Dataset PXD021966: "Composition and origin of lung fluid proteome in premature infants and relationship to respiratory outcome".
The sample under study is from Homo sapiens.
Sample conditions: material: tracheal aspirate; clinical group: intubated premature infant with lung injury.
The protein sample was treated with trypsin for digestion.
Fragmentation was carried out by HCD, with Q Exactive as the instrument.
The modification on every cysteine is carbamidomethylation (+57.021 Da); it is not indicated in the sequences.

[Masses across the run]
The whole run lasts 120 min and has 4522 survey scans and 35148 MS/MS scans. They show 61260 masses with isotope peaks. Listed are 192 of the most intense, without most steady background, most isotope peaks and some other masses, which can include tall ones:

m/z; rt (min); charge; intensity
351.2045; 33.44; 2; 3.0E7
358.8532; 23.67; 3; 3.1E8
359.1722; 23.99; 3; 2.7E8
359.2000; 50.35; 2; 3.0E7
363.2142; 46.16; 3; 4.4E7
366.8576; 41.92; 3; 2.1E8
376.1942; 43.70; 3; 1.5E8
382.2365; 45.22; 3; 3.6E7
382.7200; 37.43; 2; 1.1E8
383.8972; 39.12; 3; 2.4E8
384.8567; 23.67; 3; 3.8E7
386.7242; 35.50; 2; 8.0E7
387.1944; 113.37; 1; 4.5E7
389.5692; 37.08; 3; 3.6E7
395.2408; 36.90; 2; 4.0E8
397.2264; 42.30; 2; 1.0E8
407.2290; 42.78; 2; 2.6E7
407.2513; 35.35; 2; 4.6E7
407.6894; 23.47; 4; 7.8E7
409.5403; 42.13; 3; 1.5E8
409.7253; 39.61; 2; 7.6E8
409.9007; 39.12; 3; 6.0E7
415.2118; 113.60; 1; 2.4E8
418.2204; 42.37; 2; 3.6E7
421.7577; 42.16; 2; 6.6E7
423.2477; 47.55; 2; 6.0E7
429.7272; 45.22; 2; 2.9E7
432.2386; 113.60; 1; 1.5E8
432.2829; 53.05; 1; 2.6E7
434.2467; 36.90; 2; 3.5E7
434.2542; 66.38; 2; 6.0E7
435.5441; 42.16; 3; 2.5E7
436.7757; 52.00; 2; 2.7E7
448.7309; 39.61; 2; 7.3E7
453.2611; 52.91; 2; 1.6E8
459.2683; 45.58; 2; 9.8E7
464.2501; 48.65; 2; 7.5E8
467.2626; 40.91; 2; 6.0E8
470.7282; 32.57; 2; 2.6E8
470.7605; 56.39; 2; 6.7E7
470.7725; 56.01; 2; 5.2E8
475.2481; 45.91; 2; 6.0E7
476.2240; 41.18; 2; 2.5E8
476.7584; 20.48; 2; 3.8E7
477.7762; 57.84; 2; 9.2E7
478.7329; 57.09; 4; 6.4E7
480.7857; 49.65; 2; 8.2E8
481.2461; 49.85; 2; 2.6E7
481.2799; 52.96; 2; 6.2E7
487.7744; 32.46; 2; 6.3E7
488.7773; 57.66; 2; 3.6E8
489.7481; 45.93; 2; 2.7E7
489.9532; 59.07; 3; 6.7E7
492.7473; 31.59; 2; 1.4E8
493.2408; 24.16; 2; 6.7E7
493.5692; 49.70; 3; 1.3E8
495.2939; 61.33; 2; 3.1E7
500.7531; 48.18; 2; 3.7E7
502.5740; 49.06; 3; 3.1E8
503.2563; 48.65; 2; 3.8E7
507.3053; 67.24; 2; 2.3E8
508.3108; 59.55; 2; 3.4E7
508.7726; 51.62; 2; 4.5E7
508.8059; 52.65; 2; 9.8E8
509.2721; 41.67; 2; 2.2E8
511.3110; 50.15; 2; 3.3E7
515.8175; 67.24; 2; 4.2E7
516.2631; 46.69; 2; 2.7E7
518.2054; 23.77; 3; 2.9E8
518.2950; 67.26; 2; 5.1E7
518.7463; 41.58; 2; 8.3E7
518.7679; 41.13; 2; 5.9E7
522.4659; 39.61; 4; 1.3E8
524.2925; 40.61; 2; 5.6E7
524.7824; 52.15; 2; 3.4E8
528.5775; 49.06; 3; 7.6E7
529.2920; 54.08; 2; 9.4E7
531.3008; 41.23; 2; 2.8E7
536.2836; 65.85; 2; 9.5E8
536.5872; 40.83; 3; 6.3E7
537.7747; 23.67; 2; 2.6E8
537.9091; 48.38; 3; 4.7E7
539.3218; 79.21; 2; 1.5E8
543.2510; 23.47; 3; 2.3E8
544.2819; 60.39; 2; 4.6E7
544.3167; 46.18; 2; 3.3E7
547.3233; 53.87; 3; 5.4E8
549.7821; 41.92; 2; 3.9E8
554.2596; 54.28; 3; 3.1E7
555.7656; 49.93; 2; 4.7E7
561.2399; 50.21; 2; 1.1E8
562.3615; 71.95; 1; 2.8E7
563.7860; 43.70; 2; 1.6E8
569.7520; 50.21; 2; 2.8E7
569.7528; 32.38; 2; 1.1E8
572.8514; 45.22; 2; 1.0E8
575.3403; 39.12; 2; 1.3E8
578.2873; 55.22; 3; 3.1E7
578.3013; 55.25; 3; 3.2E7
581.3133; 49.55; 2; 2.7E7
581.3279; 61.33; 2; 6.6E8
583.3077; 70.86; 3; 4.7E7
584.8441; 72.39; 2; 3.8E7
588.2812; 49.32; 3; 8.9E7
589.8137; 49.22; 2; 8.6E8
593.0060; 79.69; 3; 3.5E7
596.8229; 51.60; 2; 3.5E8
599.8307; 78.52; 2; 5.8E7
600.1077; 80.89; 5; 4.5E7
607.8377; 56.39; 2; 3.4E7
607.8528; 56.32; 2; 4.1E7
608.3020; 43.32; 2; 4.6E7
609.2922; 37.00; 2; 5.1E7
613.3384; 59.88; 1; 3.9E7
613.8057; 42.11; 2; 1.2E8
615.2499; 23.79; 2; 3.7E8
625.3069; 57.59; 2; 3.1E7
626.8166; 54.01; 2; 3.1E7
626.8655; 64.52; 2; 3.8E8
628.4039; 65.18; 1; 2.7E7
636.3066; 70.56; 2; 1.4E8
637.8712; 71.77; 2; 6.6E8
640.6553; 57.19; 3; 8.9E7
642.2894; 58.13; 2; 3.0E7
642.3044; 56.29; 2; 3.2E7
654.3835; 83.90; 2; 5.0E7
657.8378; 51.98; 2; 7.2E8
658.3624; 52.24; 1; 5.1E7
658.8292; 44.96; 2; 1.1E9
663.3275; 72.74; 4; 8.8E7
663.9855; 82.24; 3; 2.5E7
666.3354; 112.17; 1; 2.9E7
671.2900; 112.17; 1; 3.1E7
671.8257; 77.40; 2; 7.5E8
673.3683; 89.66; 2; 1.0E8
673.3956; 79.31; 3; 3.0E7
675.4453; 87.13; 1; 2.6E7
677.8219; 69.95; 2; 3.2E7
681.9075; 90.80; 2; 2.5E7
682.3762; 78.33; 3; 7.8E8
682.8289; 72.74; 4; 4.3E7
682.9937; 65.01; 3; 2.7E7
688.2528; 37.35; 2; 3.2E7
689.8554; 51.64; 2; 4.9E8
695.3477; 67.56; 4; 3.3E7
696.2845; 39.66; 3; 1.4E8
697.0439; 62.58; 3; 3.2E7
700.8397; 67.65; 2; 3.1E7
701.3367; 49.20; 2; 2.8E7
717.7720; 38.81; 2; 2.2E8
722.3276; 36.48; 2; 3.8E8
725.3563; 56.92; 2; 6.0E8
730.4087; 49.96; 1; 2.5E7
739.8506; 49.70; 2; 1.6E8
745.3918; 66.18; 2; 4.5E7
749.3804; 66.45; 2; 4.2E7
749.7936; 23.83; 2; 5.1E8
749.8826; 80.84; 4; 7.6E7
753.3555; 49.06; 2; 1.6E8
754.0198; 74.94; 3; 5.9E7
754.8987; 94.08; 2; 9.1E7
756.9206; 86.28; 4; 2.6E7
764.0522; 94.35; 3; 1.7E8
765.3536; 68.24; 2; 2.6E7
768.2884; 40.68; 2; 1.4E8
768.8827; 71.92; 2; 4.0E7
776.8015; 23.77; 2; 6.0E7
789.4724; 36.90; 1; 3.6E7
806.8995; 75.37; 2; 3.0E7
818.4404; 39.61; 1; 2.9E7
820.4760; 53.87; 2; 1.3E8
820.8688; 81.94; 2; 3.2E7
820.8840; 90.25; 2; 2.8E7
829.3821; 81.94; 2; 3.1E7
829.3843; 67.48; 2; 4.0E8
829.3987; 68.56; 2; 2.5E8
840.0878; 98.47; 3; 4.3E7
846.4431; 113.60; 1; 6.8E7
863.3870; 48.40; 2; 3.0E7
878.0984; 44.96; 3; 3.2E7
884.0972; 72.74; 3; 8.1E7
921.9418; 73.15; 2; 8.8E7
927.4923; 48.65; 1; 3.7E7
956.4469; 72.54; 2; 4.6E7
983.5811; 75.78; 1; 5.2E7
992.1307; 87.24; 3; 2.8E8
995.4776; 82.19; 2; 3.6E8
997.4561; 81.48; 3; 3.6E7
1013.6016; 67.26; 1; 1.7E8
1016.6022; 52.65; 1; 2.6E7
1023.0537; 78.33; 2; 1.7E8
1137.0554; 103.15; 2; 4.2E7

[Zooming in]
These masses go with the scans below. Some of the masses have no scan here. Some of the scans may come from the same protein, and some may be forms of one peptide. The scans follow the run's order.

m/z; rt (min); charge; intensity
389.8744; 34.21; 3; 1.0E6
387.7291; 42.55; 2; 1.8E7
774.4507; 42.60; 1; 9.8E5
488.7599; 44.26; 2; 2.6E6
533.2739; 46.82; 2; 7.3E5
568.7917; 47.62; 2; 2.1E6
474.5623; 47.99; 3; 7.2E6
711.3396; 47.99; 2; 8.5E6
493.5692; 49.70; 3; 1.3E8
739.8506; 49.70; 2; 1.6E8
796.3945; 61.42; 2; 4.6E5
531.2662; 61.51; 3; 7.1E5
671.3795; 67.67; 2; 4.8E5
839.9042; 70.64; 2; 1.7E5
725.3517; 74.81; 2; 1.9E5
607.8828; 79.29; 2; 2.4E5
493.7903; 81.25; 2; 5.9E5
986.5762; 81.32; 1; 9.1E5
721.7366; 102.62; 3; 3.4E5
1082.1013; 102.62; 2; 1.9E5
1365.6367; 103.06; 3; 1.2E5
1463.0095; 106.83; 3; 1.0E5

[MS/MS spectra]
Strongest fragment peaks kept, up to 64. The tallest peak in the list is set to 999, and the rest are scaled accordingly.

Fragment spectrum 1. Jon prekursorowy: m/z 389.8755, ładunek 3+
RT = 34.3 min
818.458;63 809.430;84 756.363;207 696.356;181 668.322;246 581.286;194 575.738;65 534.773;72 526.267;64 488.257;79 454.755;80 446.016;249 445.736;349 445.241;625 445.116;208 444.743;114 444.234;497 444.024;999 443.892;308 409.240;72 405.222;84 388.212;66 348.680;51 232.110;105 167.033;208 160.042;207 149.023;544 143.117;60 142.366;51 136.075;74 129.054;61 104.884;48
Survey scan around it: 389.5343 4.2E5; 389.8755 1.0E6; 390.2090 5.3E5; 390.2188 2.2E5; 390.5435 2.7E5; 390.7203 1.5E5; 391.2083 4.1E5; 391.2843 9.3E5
Possible sequences:
1. VCVLAHHFGK: likely
Source protein: Hemoglobin subunit beta (HBB, P68871) (or a close relative), if the peptide is right
Fragment assignments:
y4: 488.26
y6: 696.36
y6(2+): 348.68
y7: 809.43
y7(2+): 405.22
y8(2+): 454.76
y9(2+): 534.77
a2: 232.11

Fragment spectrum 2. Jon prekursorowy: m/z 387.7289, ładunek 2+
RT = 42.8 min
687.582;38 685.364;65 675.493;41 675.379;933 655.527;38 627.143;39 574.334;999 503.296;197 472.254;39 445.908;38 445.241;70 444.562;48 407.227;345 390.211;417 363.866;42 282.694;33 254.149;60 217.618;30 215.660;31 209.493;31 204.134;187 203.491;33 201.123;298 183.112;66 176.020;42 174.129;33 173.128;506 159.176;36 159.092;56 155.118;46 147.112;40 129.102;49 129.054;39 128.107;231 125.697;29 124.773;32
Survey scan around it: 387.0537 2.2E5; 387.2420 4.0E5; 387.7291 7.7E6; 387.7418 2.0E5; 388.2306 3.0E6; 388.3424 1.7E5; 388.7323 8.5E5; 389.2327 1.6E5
Possible sequences:
1. VTALWGK: near certain
Source protein: Hemoglobin subunit beta (HBB, P68871) (or a close relative)
Fragment assignments:
y1: 147.11
y2: 204.13
y3: 390.21
y4: 503.30
y5: 574.33
y6: 675.38
b2: 201.12
y1-H2O: 129.10
b2-H2O: 183.11
b3-H2O: 254.15
a2: 173.13
int TALW: 472.25
Imm-W: 159.09

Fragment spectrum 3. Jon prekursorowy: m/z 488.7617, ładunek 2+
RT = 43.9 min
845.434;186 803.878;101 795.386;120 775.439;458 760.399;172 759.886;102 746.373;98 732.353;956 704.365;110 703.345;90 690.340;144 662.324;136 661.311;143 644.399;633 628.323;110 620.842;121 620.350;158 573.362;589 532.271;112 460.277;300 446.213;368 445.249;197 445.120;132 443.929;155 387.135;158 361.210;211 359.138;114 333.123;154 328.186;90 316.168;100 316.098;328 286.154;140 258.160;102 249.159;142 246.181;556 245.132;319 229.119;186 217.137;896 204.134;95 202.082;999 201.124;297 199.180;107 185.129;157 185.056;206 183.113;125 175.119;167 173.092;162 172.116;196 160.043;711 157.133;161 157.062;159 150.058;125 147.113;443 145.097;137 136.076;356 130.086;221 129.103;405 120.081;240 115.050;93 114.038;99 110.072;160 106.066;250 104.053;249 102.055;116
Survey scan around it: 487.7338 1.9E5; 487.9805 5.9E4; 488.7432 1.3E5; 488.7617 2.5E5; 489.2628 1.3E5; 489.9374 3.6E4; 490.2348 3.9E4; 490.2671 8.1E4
Possible sequences:
1. SNMAIVDVK: near certain
Source protein: Alpha-2-macroglobulin (A2M, P01023)
Fragment assignments:
y1: 147.11
y2: 246.18
y3: 361.21
y4: 460.28
y5: 573.36
y6: 644.40
y7: 775.44
y8(2+): 445.25
b2: 202.08
b3: 333.12
y1-H2O: 129.10
y1-NH3: 130.09
b2-NH3: 185.06
b3-NH3: 316.10
b4-NH3: 387.14
int MAI: 316.17
int IVD: 328.19
Imm-M: 104.05

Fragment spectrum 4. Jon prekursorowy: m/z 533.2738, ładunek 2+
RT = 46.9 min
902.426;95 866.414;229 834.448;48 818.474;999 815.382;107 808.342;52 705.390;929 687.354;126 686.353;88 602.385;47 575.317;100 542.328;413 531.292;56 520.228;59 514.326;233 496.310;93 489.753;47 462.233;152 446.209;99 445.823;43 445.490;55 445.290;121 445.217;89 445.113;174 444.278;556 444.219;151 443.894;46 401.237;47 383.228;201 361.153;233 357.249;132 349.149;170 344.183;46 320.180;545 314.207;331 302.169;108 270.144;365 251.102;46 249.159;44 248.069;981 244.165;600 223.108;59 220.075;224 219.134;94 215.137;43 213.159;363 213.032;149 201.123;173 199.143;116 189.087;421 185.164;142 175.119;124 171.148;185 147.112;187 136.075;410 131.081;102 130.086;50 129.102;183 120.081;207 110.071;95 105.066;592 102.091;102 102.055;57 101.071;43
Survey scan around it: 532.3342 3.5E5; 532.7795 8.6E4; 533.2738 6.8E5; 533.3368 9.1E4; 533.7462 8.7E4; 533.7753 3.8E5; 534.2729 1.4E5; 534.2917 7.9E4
Possible sequences:
1. SCLYGQLPK: near certain
Source protein: Glutathione S-transferase P (GSTP1, P09211)
Fragment assignments:
y1: 147.11
y2: 244.17
y3: 357.25
y5: 542.33
y6: 705.39
y7: 818.47
y8(2+): 489.75
b2: 248.07
b3: 361.15
y1-H2O: 129.10
y1-NH3: 130.09
a2: 220.08
int YGQ: 349.15
int LYGQ: 462.23
Imm-Q: 101.07
Imm-Y: 136.08

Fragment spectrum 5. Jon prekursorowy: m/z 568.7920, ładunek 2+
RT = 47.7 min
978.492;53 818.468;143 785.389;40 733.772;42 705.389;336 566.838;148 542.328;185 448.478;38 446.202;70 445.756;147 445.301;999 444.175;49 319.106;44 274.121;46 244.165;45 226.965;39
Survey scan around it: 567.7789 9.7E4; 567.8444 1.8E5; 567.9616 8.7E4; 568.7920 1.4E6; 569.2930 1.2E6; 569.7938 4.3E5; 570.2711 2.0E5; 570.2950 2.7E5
Relative to scan 4, this peptide measures about 71.04 Da heavier. Shared peaks include that scan's y2, y5, y6 and y7. Moved by the same mass: scan 4's b2 to 319.11 (b3 here).
Possible sequences:
1. ASCLYGQLPK: near certain
Source protein: Glutathione S-transferase P (GSTP1, P09211)
Fragment assignments:
y2: 244.17
y5: 542.33
y6: 705.39
y7: 818.47
y8: 978.49
b3: 319.11

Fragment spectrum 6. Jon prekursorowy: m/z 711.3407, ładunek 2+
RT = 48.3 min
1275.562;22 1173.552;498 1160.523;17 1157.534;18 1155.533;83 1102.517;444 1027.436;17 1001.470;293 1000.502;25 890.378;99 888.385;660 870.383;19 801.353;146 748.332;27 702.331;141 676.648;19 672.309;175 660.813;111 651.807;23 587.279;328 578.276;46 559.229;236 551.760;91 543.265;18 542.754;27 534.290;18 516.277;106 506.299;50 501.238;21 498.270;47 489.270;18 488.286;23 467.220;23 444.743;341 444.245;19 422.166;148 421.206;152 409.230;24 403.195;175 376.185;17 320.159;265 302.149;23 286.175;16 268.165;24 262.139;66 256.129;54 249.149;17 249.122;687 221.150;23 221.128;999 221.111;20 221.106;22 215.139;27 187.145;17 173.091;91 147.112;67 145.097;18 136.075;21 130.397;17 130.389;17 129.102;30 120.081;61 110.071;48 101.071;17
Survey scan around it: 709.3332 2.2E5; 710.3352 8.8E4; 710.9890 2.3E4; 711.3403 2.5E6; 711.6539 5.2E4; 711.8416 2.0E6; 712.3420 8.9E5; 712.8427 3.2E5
Possible sequences:
1. TFATLSELHCDK: near certain
Source protein: Hemoglobin subunit beta (HBB, P68871) (or a close relative)
Fragment assignments:
y1: 147.11
y2: 262.14
y3: 422.17
y4: 559.23
y5: 672.31
y6: 801.35
y7: 888.39
y8: 1001.47
y8(2+): 501.24
y9: 1102.52
y9(2+): 551.76
y10: 1173.55
y10(2+): 587.28
y11(2+): 660.81
b2: 249.12
b3: 320.16
b4: 421.21
b5: 534.29
b9: 1000.50
b11: 1275.56
y1-H2O: 129.10
y7-H2O: 870.38
y9-H2O(2+): 542.75
y10-H2O: 1155.53
y10-H2O(2+): 578.28
y11-H2O(2+): 651.81
b3-H2O: 302.15
b4-H2O: 403.20
b5-H2O: 516.28
a2: 221.13
a5: 506.30
precursor-H2O(2+): 702.33
int AT-CO: 145.10
int AT: 173.09
int TL-CO: 187.15
int TL: 215.14
int ATL-H2O: 268.17
int ATL: 286.18
int SELH: 467.22
Imm-H: 110.07
Imm-F: 120.08

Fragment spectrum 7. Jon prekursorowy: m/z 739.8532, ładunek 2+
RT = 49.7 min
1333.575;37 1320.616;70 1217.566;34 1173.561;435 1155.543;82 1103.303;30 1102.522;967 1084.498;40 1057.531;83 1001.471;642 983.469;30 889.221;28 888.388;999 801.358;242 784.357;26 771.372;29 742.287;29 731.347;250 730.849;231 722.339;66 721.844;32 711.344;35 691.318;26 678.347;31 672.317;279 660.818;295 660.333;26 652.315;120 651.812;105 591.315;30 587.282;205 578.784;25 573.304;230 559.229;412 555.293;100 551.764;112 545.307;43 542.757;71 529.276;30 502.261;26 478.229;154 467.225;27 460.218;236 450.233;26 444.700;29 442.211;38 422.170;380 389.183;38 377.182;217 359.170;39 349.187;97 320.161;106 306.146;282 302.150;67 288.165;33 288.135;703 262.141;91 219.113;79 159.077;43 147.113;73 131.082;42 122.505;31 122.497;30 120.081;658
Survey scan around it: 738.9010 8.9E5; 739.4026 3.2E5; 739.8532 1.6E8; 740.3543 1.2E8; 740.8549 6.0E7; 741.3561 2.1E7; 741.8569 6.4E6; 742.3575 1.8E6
Against scan 6, this peptide measures about 57.03 Da heavier. The peaks in common include scan 6's y6, y7, y8, y9, y9(2+), y10, y10(2+) and y11(2+). Shifted by that mass: that scan's b2 to 306.15 (b3 here), b3 to 377.18 (b4 here), b4 to 478.23 (b5 here), b5 to 591.32 (b6 here), b9 to 1057.53 (b10 here).
Possible sequences:
1. GTFATLSELHCDK: near certain
Source protein: Hemoglobin subunit beta (HBB, P68871) (or a close relative)
Fragment assignments:
y1: 147.11
y2: 262.14
y3: 422.17
y4: 559.23
y5: 672.32
y6: 801.36
y7: 888.39
y7(2+): 444.70
y8: 1001.47
y9: 1102.52
y9(2+): 551.76
y10: 1173.56
y10(2+): 587.28
y11: 1320.62
y11(2+): 660.82
y12(2+): 711.34
b2: 159.08
b3: 306.15
b4: 377.18
b5: 478.23
b6: 591.32
b7: 678.35
b10: 1057.53
b10(2+): 529.28
b11: 1217.57
y8-H2O: 983.47
y9-H2O(2+): 542.76
y10-H2O: 1155.54
y11-H2O(2+): 651.81
b3-H2O: 288.14
b4-H2O: 359.17
b5-H2O: 460.22
b6-H2O: 573.30
b7-H2O: 660.33
a2: 131.08
a4: 349.19
a5: 450.23
precursor-H2O(2+): 730.85
precursor-NH3(2+): 731.35
int FA: 219.11
int TFA-H2O: 302.15
int TFA: 320.16
int SELH: 467.23
Imm-F: 120.08
y11-H2O(2+) M+1: 652.32

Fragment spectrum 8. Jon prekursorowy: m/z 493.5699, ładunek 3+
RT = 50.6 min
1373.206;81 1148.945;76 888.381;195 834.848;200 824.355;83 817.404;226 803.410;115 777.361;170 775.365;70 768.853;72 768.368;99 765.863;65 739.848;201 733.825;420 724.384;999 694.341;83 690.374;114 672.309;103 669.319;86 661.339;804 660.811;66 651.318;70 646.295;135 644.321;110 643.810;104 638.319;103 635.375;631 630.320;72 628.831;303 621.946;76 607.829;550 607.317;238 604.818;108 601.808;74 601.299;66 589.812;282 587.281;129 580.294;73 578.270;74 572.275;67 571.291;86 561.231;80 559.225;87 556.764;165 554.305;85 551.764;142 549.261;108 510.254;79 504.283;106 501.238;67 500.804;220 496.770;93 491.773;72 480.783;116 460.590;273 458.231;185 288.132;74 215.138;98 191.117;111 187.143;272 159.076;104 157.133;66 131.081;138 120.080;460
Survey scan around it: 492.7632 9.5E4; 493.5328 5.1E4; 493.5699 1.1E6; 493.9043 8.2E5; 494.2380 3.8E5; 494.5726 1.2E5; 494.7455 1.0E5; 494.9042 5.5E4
Same neutral mass as scan 7, in a different charge state. The peaks in common include scan 7's b2, y4, y5, y7, y9(2+), y10(2+) and y11(2+).
Possible sequences:
1. GTFATLSELHCDK: near certain
Source protein: Hemoglobin subunit beta (HBB, P68871) (or a close relative)
Fragment assignments:
y4: 559.23
y5: 672.31
y7: 888.38
y8(2+): 501.24
y9(2+): 551.76
y10(2+): 587.28
y11(2+): 660.81
b2: 159.08
y10-H2O(2+): 578.27
b3-H2O: 288.13
a2: 131.08
precursor(2+): 739.85
Imm-F: 120.08

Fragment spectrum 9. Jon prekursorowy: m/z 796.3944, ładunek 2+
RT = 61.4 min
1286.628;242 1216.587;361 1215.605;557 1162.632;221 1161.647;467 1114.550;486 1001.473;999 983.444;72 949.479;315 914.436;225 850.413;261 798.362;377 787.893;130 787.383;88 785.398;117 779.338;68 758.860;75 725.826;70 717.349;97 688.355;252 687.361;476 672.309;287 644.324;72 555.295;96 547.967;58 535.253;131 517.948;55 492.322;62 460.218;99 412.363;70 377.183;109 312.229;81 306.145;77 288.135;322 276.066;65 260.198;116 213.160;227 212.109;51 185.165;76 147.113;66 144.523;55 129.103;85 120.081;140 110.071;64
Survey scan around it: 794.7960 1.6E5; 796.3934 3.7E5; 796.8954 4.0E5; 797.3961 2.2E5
Relative to scan 7, this peptide measures about 113.08 Da heavier. Shared peaks include that scan's b3 and b4. Shifted by that mass: scan 7's y1 to 260.20 (y2 here), y3 to 535.25 (y4 here), y4 to 672.31 (y5 here), y5 to 785.40 (y6 here), y6 to 914.44 (y7 here).
Possible sequences:
1. GTFATLSELHCDKL: near certain
Source protein: Hemoglobin subunit beta (HBB, P68871) (or a close relative)
Fragment assignments:
y2: 260.20
y4: 535.25
y5: 672.31
y6: 785.40
y7: 914.44
y8: 1001.47
y9: 1114.55
y10: 1215.61
y11: 1286.63
y12(2+): 717.35
b3: 306.15
b4: 377.18
y8-H2O: 983.44
b3-H2O: 288.14
b5-H2O: 460.22
precursor-H2O(2+): 787.38
precursor-NH3(2+): 787.89
int CD: 276.07
Imm-H: 110.07
Imm-F: 120.08

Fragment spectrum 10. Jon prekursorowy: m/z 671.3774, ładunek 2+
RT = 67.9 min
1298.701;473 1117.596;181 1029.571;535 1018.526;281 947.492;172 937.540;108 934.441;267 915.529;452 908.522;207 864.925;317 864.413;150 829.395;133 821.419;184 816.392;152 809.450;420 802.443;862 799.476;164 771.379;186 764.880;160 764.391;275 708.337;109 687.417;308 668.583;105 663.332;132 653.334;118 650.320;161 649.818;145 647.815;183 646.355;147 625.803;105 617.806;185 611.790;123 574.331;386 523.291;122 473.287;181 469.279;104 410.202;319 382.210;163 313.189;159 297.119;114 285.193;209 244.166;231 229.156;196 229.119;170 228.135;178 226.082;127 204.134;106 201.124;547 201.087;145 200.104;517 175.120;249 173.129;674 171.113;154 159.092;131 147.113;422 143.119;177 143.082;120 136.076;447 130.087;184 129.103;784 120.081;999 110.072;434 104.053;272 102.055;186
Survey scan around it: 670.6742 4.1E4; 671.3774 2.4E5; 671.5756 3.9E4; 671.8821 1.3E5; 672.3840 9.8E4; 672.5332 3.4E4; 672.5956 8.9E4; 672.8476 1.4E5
Possible sequences:
1. AGALNLDITGQLR: near certain
Source protein: BPI fold-containing family B member 2 (BPIFB2, Q8N4F0)
Fragment assignments:
y1: 175.12
y4: 473.29
y5: 574.33
y6: 687.42
y7: 802.44
y8: 915.53
y9: 1029.57
b3: 200.10
b4: 313.19
b5-NH3: 410.20
b6-NH3: 523.29
a4: 285.19

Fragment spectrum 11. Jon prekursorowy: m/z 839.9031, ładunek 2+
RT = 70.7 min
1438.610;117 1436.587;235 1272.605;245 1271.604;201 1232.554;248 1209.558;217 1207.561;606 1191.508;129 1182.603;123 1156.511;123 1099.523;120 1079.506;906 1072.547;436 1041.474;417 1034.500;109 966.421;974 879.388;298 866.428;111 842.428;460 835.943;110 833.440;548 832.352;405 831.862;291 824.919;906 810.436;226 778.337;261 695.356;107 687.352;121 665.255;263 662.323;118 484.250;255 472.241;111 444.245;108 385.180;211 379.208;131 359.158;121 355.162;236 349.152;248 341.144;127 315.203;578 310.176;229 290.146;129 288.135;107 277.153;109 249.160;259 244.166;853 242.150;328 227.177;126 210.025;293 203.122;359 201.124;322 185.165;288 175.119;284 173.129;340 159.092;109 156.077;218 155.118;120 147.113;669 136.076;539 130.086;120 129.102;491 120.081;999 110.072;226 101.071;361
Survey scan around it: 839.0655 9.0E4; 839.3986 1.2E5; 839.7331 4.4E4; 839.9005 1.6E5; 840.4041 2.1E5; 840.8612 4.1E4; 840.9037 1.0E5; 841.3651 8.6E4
Possible sequences:
1. GDVSLQLSTLEMDDR: near certain
Source protein: V-set and immunoglobulin domain-containing protein 4 (VSIG4, Q9Y279)
Fragment assignments:
y1: 175.12
y2: 290.15
y5: 665.26
y6: 778.34
y7: 879.39
y8: 966.42
y9: 1079.51
y10: 1207.56
b4: 359.16
b5: 472.24
b4-H2O: 341.14
a5: 444.25
Imm-Q: 101.07

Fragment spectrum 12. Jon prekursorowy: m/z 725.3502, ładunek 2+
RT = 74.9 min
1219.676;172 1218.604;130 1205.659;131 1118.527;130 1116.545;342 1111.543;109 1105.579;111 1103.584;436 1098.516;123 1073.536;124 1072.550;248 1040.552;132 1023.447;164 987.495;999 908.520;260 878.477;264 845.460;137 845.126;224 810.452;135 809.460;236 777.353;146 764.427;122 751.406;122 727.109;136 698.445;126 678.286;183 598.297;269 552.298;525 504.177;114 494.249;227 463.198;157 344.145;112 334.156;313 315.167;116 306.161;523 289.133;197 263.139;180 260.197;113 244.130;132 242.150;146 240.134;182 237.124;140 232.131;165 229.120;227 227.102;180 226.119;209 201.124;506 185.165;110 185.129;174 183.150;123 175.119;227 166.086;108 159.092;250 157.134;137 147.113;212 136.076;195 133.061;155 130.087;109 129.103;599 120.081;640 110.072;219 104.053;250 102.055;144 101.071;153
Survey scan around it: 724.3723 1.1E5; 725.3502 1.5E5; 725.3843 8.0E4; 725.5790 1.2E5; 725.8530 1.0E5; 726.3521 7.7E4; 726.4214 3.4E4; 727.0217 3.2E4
Possible sequences:
1. WFEPLVEDMQR: near certain
Source protein: Apolipoprotein E (APOE, P02649)
Fragment assignments:
y1: 175.12
y5: 678.29
y6: 777.35
y8: 987.50
y8(2+): 494.25
y9: 1116.55
b2: 334.16
b3: 463.20
y9-H2O: 1098.52
a2: 306.16
int VED: 344.15
int EDMQ: 504.18
Imm-Q: 101.07
Imm-E: 102.06
Imm-M: 104.05
Imm-F: 120.08
Imm-W: 159.09

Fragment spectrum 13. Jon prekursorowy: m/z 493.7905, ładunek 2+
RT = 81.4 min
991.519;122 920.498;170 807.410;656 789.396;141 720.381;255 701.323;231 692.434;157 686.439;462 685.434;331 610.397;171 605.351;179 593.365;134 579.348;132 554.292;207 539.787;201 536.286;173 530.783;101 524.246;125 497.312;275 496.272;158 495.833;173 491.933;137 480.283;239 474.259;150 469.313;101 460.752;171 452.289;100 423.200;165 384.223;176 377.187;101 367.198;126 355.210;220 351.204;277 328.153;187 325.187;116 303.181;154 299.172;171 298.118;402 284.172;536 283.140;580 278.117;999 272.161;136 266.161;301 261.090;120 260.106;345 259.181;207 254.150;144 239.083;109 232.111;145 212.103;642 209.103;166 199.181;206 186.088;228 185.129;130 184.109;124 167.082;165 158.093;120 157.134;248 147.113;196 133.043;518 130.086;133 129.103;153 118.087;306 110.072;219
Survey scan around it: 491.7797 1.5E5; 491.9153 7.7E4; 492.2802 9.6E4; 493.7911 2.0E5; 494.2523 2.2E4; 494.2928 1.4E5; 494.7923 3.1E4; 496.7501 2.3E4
Possible sequences:
1. LLGNVLVCV: very likely
Source protein: Hemoglobin subunit beta (HBB, P68871) (or a close relative)
Fragment assignments:
y1: 118.09
y2: 278.12
y3: 377.19
b5: 497.31
b6: 610.40
y2-H2O: 260.11
b5-NH3: 480.28
b6-NH3: 593.37
b7-NH3: 692.43
a2: 199.18
a5: 469.31
Imm-C(cam): 133.04

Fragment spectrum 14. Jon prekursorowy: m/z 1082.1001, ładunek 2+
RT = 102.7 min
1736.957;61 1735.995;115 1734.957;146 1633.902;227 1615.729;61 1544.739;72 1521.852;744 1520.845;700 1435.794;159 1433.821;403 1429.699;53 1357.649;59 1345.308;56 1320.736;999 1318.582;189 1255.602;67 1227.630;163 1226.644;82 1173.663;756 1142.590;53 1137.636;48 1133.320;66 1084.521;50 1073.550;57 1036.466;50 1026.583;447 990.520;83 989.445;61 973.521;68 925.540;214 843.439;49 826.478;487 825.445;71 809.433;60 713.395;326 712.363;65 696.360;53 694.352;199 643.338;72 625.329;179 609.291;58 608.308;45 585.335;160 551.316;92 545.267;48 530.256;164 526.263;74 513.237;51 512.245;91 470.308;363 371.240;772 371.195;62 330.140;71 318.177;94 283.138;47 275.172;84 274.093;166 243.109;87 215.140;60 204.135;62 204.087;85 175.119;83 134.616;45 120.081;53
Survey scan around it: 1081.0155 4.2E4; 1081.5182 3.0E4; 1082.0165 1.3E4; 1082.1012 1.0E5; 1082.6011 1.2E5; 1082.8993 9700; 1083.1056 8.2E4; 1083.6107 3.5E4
Possible sequences:
1. VSNQTLSLFFTVLQDVPVR: near certain
Source protein: Alpha-2-macroglobulin (A2M, P01023)
Fragment assignments:
y1: 175.12
y3: 371.24
y4: 470.31
y5: 585.34
y6: 713.40
y7: 826.48
y8: 925.54
y9: 1026.58
y10: 1173.66
y11: 1320.74
y12: 1433.82
y13: 1520.85
y15: 1734.96
b5: 530.26
b6: 643.34
b9: 990.52
y6-NH3: 696.36
b3-H2O: 283.14
b5-H2O: 512.25
b5-NH3: 513.24
b6-H2O: 625.33
b7-H2O: 712.36
b8-H2O: 825.45
int TL: 215.14
int NQ: 243.11
int SNQ: 330.14
Imm-F: 120.08
y13 M+1: 1521.85

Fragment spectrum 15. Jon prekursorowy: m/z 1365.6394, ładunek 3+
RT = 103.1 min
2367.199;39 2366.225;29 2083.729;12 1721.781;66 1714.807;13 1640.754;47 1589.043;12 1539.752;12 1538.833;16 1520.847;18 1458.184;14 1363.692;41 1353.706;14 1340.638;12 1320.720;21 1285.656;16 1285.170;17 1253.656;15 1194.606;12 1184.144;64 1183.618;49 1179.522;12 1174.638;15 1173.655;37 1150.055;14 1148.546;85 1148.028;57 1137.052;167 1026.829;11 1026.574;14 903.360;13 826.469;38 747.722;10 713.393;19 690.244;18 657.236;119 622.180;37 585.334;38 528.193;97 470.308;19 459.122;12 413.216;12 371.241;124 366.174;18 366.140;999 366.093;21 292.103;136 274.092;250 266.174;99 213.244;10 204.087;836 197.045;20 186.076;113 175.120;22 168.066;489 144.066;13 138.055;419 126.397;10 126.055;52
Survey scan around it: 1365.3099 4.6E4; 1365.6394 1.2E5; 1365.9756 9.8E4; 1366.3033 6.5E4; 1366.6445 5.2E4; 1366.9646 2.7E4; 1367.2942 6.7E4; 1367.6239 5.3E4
Possible sequences:
1. VSNQTLSLFFTVLQDVPVR, glycosylated (about 1931 Da of glycan, composition uncertain), taking the precursor as the M+1 isotope peak: very likely
Source protein: Alpha-2-macroglobulin (A2M, P01023)
Fragment assignments:
y1: 175.12
y3: 371.24
y4: 470.31
y5: 585.33
y6: 713.39
y7: 826.47
y9: 1026.57
y10: 1173.66
y11: 1320.72
y13: 1520.85
ox HexNAc fragment: 138.06
ox HexNAc fragment: 144.07
ox HexNAc-2H2O: 168.07
ox HexNAc-H2O: 186.08
ox HexNAc: 204.09
ox HexHexNAc: 366.14
ox Hex2HexNAc: 528.19
Y1(2+): 1183.62
Y2(2+): 1285.17
Y1: 2366.23

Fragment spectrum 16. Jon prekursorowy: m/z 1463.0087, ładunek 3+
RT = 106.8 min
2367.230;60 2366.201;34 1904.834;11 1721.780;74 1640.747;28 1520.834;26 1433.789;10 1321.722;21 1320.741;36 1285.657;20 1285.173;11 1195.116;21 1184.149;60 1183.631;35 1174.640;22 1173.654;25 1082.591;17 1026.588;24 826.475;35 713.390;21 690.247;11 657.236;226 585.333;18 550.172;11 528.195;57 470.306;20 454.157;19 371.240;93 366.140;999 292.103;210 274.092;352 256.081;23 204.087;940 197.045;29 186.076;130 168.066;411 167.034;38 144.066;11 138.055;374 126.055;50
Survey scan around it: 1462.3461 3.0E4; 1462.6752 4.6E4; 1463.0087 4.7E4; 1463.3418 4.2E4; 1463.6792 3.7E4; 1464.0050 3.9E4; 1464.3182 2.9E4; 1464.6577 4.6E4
Possible sequences:
1. VSNQTLSLFFTVLQDVPVR, glycosylated (about 2223 Da of glycan, composition uncertain), taking the precursor as the M+1 isotope peak: very likely
Source protein: Alpha-2-macroglobulin (A2M, P01023)
Fragment assignments:
y3: 371.24
y4: 470.31
y5: 585.33
y6: 713.39
y7: 826.48
y9: 1026.59
y10: 1173.65
y13: 1520.83
ox HexNAc fragment: 138.06
ox HexNAc fragment: 144.07
ox HexNAc-2H2O: 168.07
ox HexNAc-H2O: 186.08
ox HexNAc: 204.09
ox HexHexNAc: 366.14
ox Hex2HexNAc: 528.20
Y1(2+): 1183.63
Y2(2+): 1285.17

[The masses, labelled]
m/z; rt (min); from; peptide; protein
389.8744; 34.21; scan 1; VCVLAHHFGK (uncertain); HBB (or a close relative), if the peptide is right
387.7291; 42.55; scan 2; VTALWGK; HBB (or a close relative)
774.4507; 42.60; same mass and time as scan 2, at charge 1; VTALWGK; HBB (or a close relative)
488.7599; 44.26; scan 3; SNMAIVDVK; A2M
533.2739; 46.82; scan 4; SCLYGQLPK; GSTP1
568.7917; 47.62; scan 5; ASCLYGQLPK; GSTP1
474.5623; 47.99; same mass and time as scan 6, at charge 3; TFATLSELHCDK; HBB (or a close relative)
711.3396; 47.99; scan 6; TFATLSELHCDK; HBB (or a close relative)
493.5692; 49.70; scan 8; GTFATLSELHCDK; HBB (or a close relative)
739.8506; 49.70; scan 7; GTFATLSELHCDK; HBB (or a close relative)
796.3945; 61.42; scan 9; GTFATLSELHCDKL; HBB (or a close relative)
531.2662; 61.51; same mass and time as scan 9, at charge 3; GTFATLSELHCDKL; HBB (or a close relative)
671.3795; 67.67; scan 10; AGALNLDITGQLR; BPIFB2
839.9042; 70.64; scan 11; GDVSLQLSTLEMDDR; VSIG4
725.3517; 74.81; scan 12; WFEPLVEDMQR; APOE
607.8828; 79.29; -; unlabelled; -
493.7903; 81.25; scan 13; LLGNVLVCV; HBB (or a close relative)
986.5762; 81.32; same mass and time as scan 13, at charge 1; LLGNVLVCV; HBB (or a close relative)
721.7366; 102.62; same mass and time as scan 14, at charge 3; VSNQTLSLFFTVLQDVPVR; A2M
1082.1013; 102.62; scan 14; VSNQTLSLFFTVLQDVPVR; A2M
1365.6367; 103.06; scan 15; VSNQTLSLFFTVLQDVPVR plus an N-glycan near 1931 Da; its composition is open, taking the precursor as the M+1 isotope peak; A2M
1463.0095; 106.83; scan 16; VSNQTLSLFFTVLQDVPVR plus an N-glycan near 2223 Da; its composition is open, taking the precursor as the M+1 isotope peak; A2M

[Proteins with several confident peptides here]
- Scans 2, 6, 7, 8, 9 and 13: 5 peptides of Hemoglobin subunit beta (HBB, P68871). These scans cover residues 12-18, 84-97 and 106-114 of its 147 residues. 1 of the peptides could also come from a close relative. Scan 1 may belong here too.
- Scans 3, 14, 15 and 16: 2 peptides of Alpha-2-macroglobulin (A2M, P01023). These scans cover residues 1376-1384 and 1422-1440 of its 1474 residues.
- Scans 4 and 5: 2 peptides of Glutathione S-transferase P (GSTP1, P09211). These scans cover residues 46-55 of its 210 residues.